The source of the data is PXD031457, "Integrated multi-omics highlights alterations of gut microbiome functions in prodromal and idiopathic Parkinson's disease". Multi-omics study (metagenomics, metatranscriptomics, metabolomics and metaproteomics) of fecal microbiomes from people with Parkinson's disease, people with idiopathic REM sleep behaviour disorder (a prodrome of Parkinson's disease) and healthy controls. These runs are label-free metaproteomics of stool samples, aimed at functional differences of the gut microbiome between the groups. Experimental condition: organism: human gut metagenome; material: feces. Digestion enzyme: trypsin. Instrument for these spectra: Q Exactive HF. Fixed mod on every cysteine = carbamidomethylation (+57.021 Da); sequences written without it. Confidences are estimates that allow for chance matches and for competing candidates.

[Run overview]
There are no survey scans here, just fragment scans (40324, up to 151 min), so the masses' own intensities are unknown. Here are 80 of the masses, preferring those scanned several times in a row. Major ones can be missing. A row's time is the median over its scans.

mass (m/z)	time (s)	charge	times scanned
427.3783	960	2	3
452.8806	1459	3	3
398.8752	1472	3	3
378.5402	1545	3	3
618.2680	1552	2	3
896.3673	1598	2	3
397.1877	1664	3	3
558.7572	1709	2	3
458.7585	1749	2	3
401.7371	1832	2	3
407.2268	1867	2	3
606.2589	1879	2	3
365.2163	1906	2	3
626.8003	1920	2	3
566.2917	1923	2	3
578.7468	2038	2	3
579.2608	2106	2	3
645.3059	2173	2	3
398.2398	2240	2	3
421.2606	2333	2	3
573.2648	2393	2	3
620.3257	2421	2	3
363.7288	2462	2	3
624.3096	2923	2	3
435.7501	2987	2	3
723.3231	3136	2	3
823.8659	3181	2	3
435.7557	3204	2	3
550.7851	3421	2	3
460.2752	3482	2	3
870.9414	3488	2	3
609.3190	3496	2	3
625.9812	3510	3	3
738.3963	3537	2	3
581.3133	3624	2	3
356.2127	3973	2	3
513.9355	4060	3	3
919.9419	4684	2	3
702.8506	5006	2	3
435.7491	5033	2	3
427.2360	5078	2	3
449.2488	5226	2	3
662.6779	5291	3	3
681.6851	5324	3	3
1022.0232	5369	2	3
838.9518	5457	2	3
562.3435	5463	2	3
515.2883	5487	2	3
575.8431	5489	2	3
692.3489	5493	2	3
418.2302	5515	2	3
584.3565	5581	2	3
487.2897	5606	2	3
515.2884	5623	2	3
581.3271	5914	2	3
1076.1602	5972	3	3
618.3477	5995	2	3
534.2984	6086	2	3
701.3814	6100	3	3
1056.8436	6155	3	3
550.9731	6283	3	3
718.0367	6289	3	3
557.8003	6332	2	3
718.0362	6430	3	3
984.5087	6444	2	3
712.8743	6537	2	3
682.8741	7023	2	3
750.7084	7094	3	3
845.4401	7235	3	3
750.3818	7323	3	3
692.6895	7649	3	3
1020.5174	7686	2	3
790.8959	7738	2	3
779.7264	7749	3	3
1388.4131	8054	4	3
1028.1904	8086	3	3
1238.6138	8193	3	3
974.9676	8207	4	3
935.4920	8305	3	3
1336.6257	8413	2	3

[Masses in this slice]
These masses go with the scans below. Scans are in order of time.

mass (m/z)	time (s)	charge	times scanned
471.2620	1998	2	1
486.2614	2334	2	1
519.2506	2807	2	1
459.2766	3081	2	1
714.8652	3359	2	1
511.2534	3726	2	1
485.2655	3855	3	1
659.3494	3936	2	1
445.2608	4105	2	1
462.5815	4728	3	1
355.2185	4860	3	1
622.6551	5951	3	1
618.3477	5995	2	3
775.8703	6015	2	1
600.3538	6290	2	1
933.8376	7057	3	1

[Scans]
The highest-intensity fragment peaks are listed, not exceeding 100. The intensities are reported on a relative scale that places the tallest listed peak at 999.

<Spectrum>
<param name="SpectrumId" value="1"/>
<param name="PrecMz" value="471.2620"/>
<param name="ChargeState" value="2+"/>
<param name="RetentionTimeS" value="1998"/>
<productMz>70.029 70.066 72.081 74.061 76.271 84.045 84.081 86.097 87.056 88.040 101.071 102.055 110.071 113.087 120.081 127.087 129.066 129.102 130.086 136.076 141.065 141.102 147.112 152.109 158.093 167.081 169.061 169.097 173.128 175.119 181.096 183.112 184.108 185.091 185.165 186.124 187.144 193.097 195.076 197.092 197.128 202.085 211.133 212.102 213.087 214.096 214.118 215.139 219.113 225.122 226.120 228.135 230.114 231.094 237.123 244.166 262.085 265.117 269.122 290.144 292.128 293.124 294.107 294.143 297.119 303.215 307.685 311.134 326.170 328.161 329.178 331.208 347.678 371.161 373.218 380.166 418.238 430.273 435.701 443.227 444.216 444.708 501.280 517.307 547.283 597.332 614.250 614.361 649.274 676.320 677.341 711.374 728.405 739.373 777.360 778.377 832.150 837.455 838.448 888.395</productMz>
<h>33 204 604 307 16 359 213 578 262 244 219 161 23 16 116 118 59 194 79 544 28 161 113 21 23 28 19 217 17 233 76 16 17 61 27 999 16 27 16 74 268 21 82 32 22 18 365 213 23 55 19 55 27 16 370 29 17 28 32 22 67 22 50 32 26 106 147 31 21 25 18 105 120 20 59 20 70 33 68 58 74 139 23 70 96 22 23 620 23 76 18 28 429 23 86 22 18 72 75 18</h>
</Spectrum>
Call: NVNPSVGVR (0.99)
Ion assignments: 70.066: imm P; 72.081: imm V; 87.056: a(1); 158.093: y(1)-NH3; 175.119: y(1); 186.124: a(2); 197.092: b(2)-NH3; 214.118: b(2); 307.685: y(6)²⁺; 311.134: b(3)-NH3; 328.161: b(3); 331.208: y(3); 430.273: y(4); 517.307: y(5); 597.332: y(6)-NH3; 614.361: y(6); 711.374: y(7)-NH3; 728.405: y(7)

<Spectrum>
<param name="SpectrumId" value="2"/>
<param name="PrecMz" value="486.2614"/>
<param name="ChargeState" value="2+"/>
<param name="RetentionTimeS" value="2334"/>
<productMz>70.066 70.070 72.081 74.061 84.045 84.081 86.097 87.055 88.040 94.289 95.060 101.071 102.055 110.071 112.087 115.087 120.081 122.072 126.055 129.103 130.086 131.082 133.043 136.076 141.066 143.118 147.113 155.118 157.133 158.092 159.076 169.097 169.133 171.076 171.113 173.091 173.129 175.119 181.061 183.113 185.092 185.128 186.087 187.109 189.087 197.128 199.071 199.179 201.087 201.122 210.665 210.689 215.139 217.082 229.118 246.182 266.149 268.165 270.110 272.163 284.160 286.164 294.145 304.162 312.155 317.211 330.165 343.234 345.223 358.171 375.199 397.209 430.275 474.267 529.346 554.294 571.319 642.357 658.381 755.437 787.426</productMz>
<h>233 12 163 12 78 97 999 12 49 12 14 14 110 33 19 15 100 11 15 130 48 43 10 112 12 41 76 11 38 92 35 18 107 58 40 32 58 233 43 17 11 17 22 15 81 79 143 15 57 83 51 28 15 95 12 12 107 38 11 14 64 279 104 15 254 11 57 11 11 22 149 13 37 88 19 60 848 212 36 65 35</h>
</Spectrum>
Call: ESLAPVAER (0.95)
Ion assignments: 70.066: imm P; 72.081: imm V; 84.045: imm E-H2O; 86.097: imm L/I; 102.055: a(1); 112.087: imm R-NH3; 143.118: internal VA-CO; 157.133: internal LA-CO; 158.092: y(1)-NH3; 169.097: internal AP; 169.133: internal PV-CO; 171.113: internal VA; 173.091: internal AE-CO; 173.129: internal SL-CO; 175.119: y(1); 183.113: internal SL-H2O; 185.128: internal LA; 189.087: a(2); 197.128: internal PV; 199.071: b(2)-H2O; 201.087: internal AE; 201.122: internal SL; 217.082: b(2); 268.165: internal APV; 272.163: internal SLA; 286.164: y(5)²⁺; 304.162: y(2); 312.155: b(3)-H2O; 330.165: b(3); 358.171: y(3)-NH3; 375.199: y(3); 397.209: internal PVAE; 474.267: y(4); 554.294: y(5)-NH3; 571.319: y(5); 642.357: y(6); 755.437: y(7)

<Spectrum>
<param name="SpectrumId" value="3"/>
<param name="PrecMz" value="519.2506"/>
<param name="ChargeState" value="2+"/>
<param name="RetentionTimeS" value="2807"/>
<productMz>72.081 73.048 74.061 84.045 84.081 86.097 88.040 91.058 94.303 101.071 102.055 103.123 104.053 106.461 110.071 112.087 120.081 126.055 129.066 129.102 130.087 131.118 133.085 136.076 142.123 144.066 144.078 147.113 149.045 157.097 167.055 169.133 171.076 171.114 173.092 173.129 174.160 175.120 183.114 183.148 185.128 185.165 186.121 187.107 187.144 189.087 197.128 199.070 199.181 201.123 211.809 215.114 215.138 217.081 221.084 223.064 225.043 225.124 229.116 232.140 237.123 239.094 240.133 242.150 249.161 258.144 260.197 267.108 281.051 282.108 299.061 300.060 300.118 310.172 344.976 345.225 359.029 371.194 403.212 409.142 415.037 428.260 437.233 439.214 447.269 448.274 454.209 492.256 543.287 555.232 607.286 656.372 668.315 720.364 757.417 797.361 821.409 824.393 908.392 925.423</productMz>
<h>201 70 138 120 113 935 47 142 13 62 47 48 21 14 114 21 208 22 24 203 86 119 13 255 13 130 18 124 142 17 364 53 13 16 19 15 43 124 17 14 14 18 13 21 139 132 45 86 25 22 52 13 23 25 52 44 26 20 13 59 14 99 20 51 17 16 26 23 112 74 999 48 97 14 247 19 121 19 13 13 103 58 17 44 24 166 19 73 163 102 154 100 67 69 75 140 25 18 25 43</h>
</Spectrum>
Call: DTTIDM(+15.99)LGR (0.99)
Ion assignments: 74.061: imm T; 86.097: imm L/I; 88.040: a(1); 104.053: imm M; 112.087: imm R-NH3; 175.120: y(1); 189.087: a(2); 199.070: b(2)-H2O; 215.114: y(2)-NH3; 217.081: b(2); 232.140: y(2); 300.118: b(3)-H2O; 345.225: y(3); 428.260: y(4)-CH4SO; 492.256: y(4); 543.287: y(5)-CH4SO; 607.286: y(5); 656.372: y(6)-CH4SO; 720.364: y(6); 757.417: y(7)-CH4SO; 821.409: y(7)

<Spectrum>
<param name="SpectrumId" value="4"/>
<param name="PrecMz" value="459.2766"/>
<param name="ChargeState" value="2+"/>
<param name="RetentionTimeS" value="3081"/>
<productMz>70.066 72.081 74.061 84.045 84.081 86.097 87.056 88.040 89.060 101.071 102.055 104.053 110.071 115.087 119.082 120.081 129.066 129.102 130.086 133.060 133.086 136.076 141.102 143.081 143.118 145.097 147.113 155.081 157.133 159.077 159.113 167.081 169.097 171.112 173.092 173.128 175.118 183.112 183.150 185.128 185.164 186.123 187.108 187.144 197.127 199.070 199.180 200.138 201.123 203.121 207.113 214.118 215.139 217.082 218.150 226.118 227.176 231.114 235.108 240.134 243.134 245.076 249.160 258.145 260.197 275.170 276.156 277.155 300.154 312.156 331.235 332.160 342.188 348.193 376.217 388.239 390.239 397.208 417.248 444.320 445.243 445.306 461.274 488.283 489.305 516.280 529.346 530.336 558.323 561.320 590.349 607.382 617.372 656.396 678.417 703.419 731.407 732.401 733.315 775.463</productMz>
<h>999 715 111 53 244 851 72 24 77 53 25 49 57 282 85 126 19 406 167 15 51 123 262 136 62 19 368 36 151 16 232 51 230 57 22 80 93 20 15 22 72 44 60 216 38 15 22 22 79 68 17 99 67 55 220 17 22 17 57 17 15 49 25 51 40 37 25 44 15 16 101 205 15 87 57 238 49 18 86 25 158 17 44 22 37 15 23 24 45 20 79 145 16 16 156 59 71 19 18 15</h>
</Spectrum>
Call: AAPAYIIAK (0.99)
Ion assignments: 70.066: imm P; 84.081: imm K-NH3; 86.097: imm L/I; 115.087: a(2); 129.102: y(1)-H2O; 130.086: y(1)-NH3; 136.076: imm Y; 141.102: internal AP-CO; 143.081: b(2); 147.113: y(1); 157.133: internal IA-CO; 169.097: internal AP; 185.128: internal IA; 199.180: internal II-CO; 200.138: y(2)-H2O; 201.123: y(2)-NH3; 207.113: internal AY-CO; 218.150: y(2); 227.176: internal II; 235.108: internal AY; 240.134: b(3); 249.160: internal YI-CO; 277.155: internal YI; 331.235: y(3); 332.160: internal PAY; 348.193: internal AYI; 388.239: y(7)²⁺; 390.239: internal YII; 444.320: y(4); 445.243: internal PAYI; 461.274: internal AYII; 558.323: internal PAYII; 590.349: y(5)-NH3; 607.382: y(5); 678.417: y(6)

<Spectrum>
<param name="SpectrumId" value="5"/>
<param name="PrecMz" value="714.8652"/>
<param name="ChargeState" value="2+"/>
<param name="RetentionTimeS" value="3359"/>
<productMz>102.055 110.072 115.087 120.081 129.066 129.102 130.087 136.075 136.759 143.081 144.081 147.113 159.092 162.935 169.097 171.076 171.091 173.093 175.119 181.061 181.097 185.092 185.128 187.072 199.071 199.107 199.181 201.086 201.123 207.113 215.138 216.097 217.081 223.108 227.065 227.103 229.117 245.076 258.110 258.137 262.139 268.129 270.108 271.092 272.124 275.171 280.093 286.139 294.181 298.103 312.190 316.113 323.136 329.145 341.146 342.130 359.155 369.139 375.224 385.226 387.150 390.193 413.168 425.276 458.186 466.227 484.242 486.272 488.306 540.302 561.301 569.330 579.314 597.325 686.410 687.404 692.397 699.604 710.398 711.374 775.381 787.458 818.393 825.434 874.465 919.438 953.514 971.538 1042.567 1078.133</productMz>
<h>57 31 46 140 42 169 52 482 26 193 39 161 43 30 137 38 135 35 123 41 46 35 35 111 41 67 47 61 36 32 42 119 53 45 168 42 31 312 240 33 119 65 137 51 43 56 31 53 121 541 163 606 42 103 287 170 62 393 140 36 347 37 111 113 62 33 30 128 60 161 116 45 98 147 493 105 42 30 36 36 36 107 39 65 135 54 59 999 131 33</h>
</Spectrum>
Call: EDAAAPSTPTIIDK (0.99)
Ion assignments: 102.055: a(1); 115.087: internal AA-CO; 129.102: y(1)-H2O; 130.087: y(1)-NH3; 143.081: internal AA; 147.113: y(1); 169.097: internal AP; 181.097: internal TP-H2O; 185.092: internal PS; 187.072: internal DA; 199.107: internal TP; 201.123: internal ID-CO; 215.138: internal TI; 217.081: a(2); 227.065: b(2)-H2O; 229.117: internal ID; 245.076: b(2); 258.110: internal DAA; 262.139: y(2); 268.129: internal PST-H2O; 286.139: internal PST; 294.181: internal PTI-H2O; 298.103: b(3)-H2O; 312.190: internal PTI; 316.113: b(3); 329.145: internal DAAA; 359.155: a(4); 369.139: b(4)-H2O; 375.224: y(3); 385.226: y(7)-H2O²⁺; 387.150: b(4); 425.276: internal PTII; 458.186: b(5); 484.242: internal PSTPT; 486.272: y(9)²⁺; 488.306: y(4); 540.302: internal PTIID; 597.325: internal PSTPTI; 686.410: y(6); 687.404: y(6)+i; 787.458: y(7); 971.538: y(9); 1042.567: y(10)

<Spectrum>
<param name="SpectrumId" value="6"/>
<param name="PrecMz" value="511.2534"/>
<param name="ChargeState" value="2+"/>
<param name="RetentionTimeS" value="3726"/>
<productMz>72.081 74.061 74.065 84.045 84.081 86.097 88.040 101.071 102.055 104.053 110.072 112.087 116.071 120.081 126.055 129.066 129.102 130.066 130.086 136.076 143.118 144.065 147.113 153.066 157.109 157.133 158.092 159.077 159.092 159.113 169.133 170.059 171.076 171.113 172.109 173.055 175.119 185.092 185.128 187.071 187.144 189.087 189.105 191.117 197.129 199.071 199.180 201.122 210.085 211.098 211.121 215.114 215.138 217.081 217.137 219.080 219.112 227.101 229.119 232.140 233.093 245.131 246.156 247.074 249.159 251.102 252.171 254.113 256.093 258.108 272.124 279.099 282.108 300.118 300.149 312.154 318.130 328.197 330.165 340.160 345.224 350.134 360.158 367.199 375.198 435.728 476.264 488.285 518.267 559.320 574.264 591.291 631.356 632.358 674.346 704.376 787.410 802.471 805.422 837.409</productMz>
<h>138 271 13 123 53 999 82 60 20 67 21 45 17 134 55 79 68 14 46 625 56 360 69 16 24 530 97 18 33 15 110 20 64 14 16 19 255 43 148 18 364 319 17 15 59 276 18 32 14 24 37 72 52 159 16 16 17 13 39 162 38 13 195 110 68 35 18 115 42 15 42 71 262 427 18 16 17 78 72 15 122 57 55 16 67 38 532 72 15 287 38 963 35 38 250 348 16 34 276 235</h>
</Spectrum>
Relative to scan 3, this peptide measures about 15.99 Da lighter. The peaks in common include scan 3's b(2), y(1), y(2) and y(3). Moved by the same mass: scan 3's y(4) to 476.264, y(5) to 591.291, y(6) to 704.376, y(7) to 805.422.
Call: DTTIDMLGR (0.99)
Ion assignments: 74.061: imm T; 86.097: imm L/I; 88.040: a(1); 104.053: imm M; 112.087: imm R-NH3; 143.118: internal LG-CO; 157.109: y(1)-H2O; 158.092: y(1)-NH3; 171.113: internal LG; 175.119: y(1); 187.144: internal TI-CO; 189.087: a(2); 197.129: internal TI-H2O; 199.071: b(2)-H2O; 201.122: internal ID-CO; 215.114: y(2)-NH3; 215.138: internal TI; 217.081: b(2); 217.137: internal ML-CO; 219.080: internal DM-CO; 229.119: internal ID; 232.140: y(2); 245.131: internal ML; 247.074: internal DM; 300.118: b(3)-H2O; 312.154: internal TID-H2O; 318.130: b(3); 328.197: y(3)-NH3; 330.165: internal TID; 345.224: y(3); 360.158: internal IDM; 476.264: y(4); 574.264: y(5)-NH3; 591.291: y(5); 704.376: y(6); 787.410: y(7)-H2O; 805.422: y(7)

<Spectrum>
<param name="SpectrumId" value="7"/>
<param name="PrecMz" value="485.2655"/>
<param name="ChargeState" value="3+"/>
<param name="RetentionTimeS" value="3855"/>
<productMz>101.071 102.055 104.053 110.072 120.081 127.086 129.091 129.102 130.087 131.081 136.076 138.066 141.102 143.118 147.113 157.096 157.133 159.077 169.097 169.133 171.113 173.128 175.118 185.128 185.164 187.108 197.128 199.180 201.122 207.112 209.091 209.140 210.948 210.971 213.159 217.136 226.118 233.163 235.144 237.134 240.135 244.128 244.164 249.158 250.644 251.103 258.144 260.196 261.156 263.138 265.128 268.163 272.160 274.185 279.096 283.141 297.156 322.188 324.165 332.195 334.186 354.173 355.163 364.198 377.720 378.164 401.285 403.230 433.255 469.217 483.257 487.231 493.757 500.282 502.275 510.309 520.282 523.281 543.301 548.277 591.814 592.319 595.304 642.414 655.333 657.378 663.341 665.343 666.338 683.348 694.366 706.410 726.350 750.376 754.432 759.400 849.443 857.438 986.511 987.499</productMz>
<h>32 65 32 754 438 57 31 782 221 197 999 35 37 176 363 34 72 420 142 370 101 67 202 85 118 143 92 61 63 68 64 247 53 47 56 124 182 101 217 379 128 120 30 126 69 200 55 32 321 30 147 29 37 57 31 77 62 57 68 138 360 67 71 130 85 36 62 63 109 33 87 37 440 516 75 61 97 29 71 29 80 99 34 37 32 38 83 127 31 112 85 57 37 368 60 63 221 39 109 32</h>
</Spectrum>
Call: TGIPVHVSYPAANK (0.99)
Ion assignments: 110.072: imm H; 129.102: y(1)-H2O; 130.087: y(1)-NH3; 131.081: y(2)²⁺; 136.076: imm Y; 141.102: internal PA-CO; 143.118: internal GI-CO; 147.113: y(1); 159.077: b(2); 169.097: internal PA; 169.133: internal PV-CO; 171.113: internal GI; 187.108: internal VS; 197.128: internal PV; 209.140: internal VH-CO; 237.134: internal VH; 240.135: internal PAA; 244.128: y(2)-NH3; 244.164: a(3); 250.644: y(5)²⁺; 251.103: internal SY; 261.156: y(2); 268.163: internal GIP; 272.160: b(3); 324.165: internal HVS; 332.195: y(3); 334.186: internal PVH; 354.173: internal PAAN; 403.230: y(4); 433.255: internal PVHV; 483.257: y(5)-NH3; 487.231: internal HVSY; 493.757: y(9)²⁺; 500.282: y(5); 520.282: internal PVHVS; 591.814: y(11)²⁺; 592.319: y(11)²⁺+i; 663.341: y(6); 683.348: internal PVHVSY; 750.376: y(7); 849.443: y(8); 986.511: y(9); 987.499: y(9)+i

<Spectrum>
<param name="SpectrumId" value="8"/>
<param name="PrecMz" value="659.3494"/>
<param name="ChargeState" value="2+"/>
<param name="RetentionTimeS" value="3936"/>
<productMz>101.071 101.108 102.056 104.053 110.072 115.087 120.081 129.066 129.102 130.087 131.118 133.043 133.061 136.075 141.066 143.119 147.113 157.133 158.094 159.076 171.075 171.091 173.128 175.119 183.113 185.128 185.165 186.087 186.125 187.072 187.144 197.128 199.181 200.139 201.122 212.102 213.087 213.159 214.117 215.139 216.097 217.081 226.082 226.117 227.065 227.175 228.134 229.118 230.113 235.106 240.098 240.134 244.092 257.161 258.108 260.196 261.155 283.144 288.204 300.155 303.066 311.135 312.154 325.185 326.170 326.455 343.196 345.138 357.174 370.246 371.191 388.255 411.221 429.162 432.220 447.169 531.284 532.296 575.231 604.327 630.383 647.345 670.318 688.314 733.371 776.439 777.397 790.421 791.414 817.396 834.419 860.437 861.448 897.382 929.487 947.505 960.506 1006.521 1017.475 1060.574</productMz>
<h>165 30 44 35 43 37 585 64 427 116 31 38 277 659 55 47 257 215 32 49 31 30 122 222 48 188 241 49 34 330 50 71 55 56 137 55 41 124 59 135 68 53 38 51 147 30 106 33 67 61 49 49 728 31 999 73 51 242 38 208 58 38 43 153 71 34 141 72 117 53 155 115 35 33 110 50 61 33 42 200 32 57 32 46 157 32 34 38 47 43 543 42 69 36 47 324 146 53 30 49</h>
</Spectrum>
Call: ADALLTESEQIK (0.99)
Ion assignments: 101.071: imm Q; 101.108: imm K; 102.056: imm E; 129.102: y(1)-H2O; 130.087: y(1)-NH3; 147.113: y(1); 159.076: a(2); 187.072: b(2); 230.113: a(3); 240.098: b(3)-H2O; 258.108: b(3); 260.196: y(2); 300.155: internal DAL; 343.196: a(4); 345.138: internal SEQ; 370.246: y(3)-H2O; 371.191: b(4); 388.255: y(3); 447.169: internal TESE; 604.327: y(5); 733.371: y(6); 817.396: y(7)-NH3; 834.419: y(7); 929.487: y(8)-H2O; 947.505: y(8); 1060.574: y(9)

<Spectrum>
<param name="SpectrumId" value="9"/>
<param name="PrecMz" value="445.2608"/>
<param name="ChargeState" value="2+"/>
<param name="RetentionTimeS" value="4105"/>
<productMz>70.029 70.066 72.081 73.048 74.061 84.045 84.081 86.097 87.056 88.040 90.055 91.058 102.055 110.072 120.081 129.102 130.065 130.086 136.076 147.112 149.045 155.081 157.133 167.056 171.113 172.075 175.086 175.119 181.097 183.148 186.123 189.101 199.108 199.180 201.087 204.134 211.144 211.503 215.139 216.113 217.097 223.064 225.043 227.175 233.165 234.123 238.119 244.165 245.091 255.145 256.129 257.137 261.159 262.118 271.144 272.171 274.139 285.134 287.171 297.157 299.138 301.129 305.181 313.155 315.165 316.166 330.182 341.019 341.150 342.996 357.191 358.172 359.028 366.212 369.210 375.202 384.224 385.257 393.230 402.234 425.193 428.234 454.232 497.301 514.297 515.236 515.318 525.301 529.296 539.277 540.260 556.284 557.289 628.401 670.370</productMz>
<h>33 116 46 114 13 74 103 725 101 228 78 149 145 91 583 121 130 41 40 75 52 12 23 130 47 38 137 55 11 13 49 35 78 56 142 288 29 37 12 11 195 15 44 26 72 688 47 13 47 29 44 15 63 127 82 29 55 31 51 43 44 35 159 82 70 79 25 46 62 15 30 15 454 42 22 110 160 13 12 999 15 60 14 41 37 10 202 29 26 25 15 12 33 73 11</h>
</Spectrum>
Call: NFLIPTGK (0.99)
Ion assignments: 70.066: imm P; 74.061: imm T; 84.081: imm K-NH3; 86.097: imm L/I; 87.056: a(1); 120.081: imm F; 129.102: y(1)-H2O; 130.086: y(1)-NH3; 147.112: y(1); 171.113: internal PT-CO; 181.097: internal PT-H2O; 183.148: internal IP-CO; 186.123: y(2)-H2O; 199.108: internal PT; 199.180: internal LI-CO; 204.134: y(2); 211.144: internal IP; 227.175: internal LI; 233.165: internal FL-CO; 234.123: a(2); 238.119: internal PTG-H2O; 245.091: b(2)-NH3; 256.129: internal PTG; 257.137: internal PTG+i; 261.159: internal FL; 262.118: b(2); 287.171: y(3)-H2O; 305.181: y(3); 357.191: b(3)-H2O; 358.172: b(3)-NH3; 369.210: internal IPTG; 375.202: b(3); 384.224: y(4)-H2O; 402.234: y(4); 515.318: y(5); 628.401: y(6)

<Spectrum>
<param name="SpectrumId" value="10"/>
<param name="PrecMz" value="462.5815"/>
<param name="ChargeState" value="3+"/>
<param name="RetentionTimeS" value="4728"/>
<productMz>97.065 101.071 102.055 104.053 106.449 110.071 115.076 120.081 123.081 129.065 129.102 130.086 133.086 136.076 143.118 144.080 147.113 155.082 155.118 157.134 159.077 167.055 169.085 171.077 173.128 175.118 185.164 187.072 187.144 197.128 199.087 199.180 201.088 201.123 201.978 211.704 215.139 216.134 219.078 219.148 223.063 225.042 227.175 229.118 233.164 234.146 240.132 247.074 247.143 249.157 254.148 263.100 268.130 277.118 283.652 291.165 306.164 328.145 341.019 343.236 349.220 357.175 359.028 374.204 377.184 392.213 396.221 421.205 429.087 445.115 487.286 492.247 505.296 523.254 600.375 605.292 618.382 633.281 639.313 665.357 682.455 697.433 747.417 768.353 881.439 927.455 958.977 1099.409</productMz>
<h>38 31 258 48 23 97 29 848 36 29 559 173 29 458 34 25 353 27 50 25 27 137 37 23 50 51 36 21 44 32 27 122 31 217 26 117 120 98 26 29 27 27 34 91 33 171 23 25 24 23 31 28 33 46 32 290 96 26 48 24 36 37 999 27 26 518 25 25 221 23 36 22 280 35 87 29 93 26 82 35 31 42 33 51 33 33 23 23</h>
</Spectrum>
Call: YKEAFELLTGSK (0.99)
Ion assignments: 102.055: imm E; 120.081: imm F; 129.102: y(1)-H2O; 130.086: y(1)-NH3; 136.076: imm Y; 147.113: y(1); 159.077: internal TG; 187.144: internal LT-CO; 197.128: internal LT-H2O; 199.180: internal LL-CO; 201.088: internal EA; 215.139: internal LT; 216.134: y(2)-H2O; 227.175: internal LL; 234.146: y(2); 277.118: internal FE; 291.165: y(3); 374.204: y(4)-H2O; 392.213: y(4); 421.205: b(3); 487.286: y(5)-H2O; 492.247: b(4); 505.296: y(5); 600.375: y(6)-H2O; 618.382: y(6); 639.313: b(5); 747.417: y(7); 768.353: b(6); 881.439: b(7)

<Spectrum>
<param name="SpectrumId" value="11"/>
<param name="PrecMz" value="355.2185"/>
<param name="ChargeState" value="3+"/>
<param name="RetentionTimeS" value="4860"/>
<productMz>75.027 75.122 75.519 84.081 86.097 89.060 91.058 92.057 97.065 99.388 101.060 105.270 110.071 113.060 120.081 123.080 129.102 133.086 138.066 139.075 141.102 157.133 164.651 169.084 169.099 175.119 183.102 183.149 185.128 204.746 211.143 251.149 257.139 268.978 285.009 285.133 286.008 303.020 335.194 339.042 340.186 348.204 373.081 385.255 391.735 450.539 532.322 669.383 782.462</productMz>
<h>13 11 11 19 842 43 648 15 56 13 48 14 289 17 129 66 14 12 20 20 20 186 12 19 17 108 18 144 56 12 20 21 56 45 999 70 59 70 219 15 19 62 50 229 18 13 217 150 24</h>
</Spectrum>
Call: IAPIHFPIR (0.50) / IAPLHFPIR (0.50)
These differ only by I and L, which have the same mass.
Ion assignments under the best match: 86.097: imm L/I; 110.071: imm H; 120.081: imm F; 141.102: internal AP-CO; 157.133: a(2); 169.099: internal AP; 175.119: y(1); 183.149: internal PI-CO; 185.128: b(2); 211.143: internal PI; 251.149: internal IH; 257.139: internal HF-CO; 285.133: internal HF; 335.194: y(5)²⁺; 348.204: internal PIH; 385.255: y(3); 391.735: y(6)²⁺; 532.322: b(5); 669.383: y(5); 782.462: y(6)

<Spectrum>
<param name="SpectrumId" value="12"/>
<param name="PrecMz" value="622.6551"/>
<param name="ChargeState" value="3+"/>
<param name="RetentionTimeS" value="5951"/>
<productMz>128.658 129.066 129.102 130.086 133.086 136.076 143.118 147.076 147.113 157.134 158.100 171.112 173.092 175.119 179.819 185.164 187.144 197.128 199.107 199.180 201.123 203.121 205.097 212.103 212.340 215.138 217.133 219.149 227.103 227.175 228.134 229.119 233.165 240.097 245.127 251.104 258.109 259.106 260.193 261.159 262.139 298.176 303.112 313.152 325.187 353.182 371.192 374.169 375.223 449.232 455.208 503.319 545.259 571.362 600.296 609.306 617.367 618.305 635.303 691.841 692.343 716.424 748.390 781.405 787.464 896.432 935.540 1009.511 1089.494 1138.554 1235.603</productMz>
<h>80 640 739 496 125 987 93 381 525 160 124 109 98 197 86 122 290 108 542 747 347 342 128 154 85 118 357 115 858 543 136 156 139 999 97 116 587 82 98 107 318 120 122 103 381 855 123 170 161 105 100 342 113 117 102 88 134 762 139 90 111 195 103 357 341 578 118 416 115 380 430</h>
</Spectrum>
Call: EQLIFPEIDYDKIDK (0.95)
Ion assignments: 129.102: y(1)-H2O; 130.086: y(1)-NH3; 136.076: imm Y; 147.113: y(1); 199.107: internal PE-CO; 199.180: internal LI-CO; 201.123: internal ID-CO; 217.133: internal FP-CO; 227.103: internal PE; 227.175: internal LI; 229.119: internal ID; 233.165: internal IF-CO; 240.097: b(2)-H2O; 245.127: internal FP; 258.109: b(2); 261.159: internal IF; 262.139: y(2); 353.182: b(3)-H2O; 371.192: b(3); 374.169: internal FPE; 375.223: y(3); 455.208: internal PEID; 503.319: y(4); 609.306: y(10)-H2O²⁺; 618.305: y(10)²⁺; 691.841: y(11)²⁺; 692.343: y(11)²⁺+i; 748.390: y(12)²⁺; 781.405: y(6); 896.432: y(7); 1009.511: y(8); 1138.554: y(9); 1235.603: y(10)

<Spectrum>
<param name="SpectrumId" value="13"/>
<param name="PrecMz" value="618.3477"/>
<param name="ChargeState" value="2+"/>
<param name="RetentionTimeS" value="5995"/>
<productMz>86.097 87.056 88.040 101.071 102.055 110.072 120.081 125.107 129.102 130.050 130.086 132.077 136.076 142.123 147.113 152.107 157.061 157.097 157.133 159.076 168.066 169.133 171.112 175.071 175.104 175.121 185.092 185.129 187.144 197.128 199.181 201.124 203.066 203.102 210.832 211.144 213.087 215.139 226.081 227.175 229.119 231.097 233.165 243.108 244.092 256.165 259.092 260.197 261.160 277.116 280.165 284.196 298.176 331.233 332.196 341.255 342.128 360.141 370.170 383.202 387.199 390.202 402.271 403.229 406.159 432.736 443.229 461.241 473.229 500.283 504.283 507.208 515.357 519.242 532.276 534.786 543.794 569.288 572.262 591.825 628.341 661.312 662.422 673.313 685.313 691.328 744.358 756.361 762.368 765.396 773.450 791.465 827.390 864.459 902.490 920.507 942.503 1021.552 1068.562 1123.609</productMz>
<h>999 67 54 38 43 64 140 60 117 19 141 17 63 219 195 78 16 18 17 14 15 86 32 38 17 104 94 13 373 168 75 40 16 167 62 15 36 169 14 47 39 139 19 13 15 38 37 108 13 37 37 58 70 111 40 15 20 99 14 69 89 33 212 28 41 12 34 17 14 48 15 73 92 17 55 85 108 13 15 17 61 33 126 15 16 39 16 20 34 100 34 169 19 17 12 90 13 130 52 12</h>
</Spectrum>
Call: LTTEEFIAAIK (0.99)
Ion assignments: 86.097: imm L/I; 102.055: imm E; 120.081: imm F; 129.102: y(1)-H2O; 130.086: y(1)-NH3; 147.113: y(1); 157.133: internal IA-CO; 175.104: internal TT-CO; 185.092: internal TT-H2O; 185.129: internal IA; 187.144: a(2); 197.128: b(2)-H2O; 203.102: internal TT; 213.087: internal TE-H2O; 215.139: b(2); 231.097: internal TE; 233.165: internal FI-CO; 256.165: internal IAA; 259.092: internal EE; 260.197: y(2); 261.160: internal FI; 277.116: internal EF; 298.176: b(3)-H2O; 331.233: y(3); 332.196: internal FIA; 342.128: internal TEE-H2O; 360.141: internal TEE; 390.202: internal EFI; 402.271: y(4); 403.229: internal FIAA; 406.159: internal EEF; 461.241: internal EFIA; 507.208: internal TEEF; 515.357: y(5); 519.242: internal EEFI; 662.422: y(6); 773.450: y(7)-H2O; 791.465: y(7); 902.490: y(8)-H2O; 920.507: y(8); 1021.552: y(9)

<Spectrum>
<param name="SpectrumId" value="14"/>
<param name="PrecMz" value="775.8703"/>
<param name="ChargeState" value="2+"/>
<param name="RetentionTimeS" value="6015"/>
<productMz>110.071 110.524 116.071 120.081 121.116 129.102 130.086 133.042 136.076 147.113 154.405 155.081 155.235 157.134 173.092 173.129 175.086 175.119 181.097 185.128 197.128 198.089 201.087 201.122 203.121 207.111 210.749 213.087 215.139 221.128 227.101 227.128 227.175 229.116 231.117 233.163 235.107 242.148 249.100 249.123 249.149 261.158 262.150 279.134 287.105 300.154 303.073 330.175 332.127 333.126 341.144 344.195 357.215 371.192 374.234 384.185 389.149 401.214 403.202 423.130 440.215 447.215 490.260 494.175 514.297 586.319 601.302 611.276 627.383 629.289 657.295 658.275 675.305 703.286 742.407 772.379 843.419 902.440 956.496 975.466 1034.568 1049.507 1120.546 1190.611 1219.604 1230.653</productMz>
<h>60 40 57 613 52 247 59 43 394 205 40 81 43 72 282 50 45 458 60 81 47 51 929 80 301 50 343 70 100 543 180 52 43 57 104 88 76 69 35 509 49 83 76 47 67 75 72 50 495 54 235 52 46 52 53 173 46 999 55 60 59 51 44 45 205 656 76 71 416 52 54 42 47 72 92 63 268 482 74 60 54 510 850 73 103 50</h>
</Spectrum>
Call: AEMVAFCDIIPER (0.99)
Ion assignments: 120.081: imm F; 133.042: imm C(cam); 173.092: a(2); 175.119: y(1); 201.087: b(2); 201.122: internal DI-CO; 203.121: internal MV-CO; 227.101: internal PE; 227.175: internal II; 229.116: internal DI; 231.117: internal MV; 332.127: b(3); 333.126: b(3)+i; 384.185: y(3)-NH3; 389.149: internal CDI; 401.214: y(3); 423.130: internal FCD; 494.175: internal AFCD; 514.297: y(4); 601.302: y(10)-H2O²⁺; 627.383: y(5); 742.407: y(6); 902.440: y(7); 1049.507: y(8); 1120.546: y(9); 1219.604: y(10)

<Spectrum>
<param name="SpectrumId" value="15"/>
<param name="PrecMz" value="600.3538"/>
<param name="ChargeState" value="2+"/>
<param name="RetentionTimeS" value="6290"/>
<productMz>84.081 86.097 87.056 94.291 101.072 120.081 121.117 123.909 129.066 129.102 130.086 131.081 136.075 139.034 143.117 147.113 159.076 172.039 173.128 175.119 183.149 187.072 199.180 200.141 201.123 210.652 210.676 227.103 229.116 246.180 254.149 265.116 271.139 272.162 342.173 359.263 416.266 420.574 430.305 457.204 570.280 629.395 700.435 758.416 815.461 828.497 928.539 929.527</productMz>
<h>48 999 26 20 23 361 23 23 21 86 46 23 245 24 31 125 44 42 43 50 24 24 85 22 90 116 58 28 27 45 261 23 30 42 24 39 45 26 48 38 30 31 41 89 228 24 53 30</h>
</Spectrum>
Call: ASLLDAAQALVK (0.99)
Ion assignments: 84.081: imm K-NH3; 86.097: imm L/I; 101.072: imm Q; 129.102: y(1)-H2O; 130.086: y(1)-NH3; 131.081: a(2); 147.113: y(1); 159.076: b(2); 173.128: internal SL-CO; 187.072: internal DA; 201.123: internal SL; 229.116: internal LD; 246.180: y(2); 254.149: b(3)-H2O; 271.139: internal AAQ; 272.162: b(3); 342.173: internal AAQA; 359.263: y(3); 430.305: y(4); 629.395: y(6); 700.435: y(7); 815.461: y(8); 928.539: y(9); 929.527: y(9)+i

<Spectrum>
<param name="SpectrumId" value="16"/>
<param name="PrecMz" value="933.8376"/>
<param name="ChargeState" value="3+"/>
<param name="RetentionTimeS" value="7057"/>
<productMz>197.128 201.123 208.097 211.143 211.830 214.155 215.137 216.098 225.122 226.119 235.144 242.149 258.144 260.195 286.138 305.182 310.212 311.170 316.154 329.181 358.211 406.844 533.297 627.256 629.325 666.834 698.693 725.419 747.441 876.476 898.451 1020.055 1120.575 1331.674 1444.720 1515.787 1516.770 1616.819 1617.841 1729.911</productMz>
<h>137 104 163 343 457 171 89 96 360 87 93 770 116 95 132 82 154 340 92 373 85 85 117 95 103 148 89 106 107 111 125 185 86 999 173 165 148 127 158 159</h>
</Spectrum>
Call: LQSLGDFPIVLTALPDDKETLVEASK (0.90)
Ion assignments: 197.128: internal LT-H2O; 201.123: internal SL; 211.143: internal PI; 214.155: a(2); 215.137: internal LT; 216.098: internal QS; 225.122: b(2)-NH3; 242.149: b(2); 258.144: y(5)-H2O²⁺; 286.138: internal LGD; 305.182: y(3); 310.212: internal PIV; 311.170: b(3)-H2O; 329.181: b(3); 358.211: internal FPI; 533.297: y(5); 747.441: y(7); 876.476: y(8); 1020.055: y(19)²⁺; 1331.674: y(12); 1444.720: y(13); 1515.787: y(14); 1516.770: y(14)+i; 1616.819: y(15); 1617.841: y(15)+i; 1729.911: y(16)

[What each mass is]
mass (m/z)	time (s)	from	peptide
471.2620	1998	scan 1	NVNPSVGVR
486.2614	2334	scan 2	ESLAPVAER
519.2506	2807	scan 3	DTTIDM(+15.99)LGR
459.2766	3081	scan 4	AAPAYIIAK
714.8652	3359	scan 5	EDAAAPSTPTIIDK
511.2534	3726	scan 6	DTTIDMLGR
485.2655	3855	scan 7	TGIPVHVSYPAANK
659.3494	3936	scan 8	ADALLTESEQIK
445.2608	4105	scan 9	NFLIPTGK
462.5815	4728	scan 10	YKEAFELLTGSK
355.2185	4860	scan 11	IAPIHFPIR (I or L uncertain)
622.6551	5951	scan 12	EQLIFPEIDYDKIDK
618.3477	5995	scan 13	LTTEEFIAAIK
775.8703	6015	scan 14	AEMVAFCDIIPER
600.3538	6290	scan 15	ASLLDAAQALVK
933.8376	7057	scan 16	LQSLGDFPIVLTALPDDKETLVEASK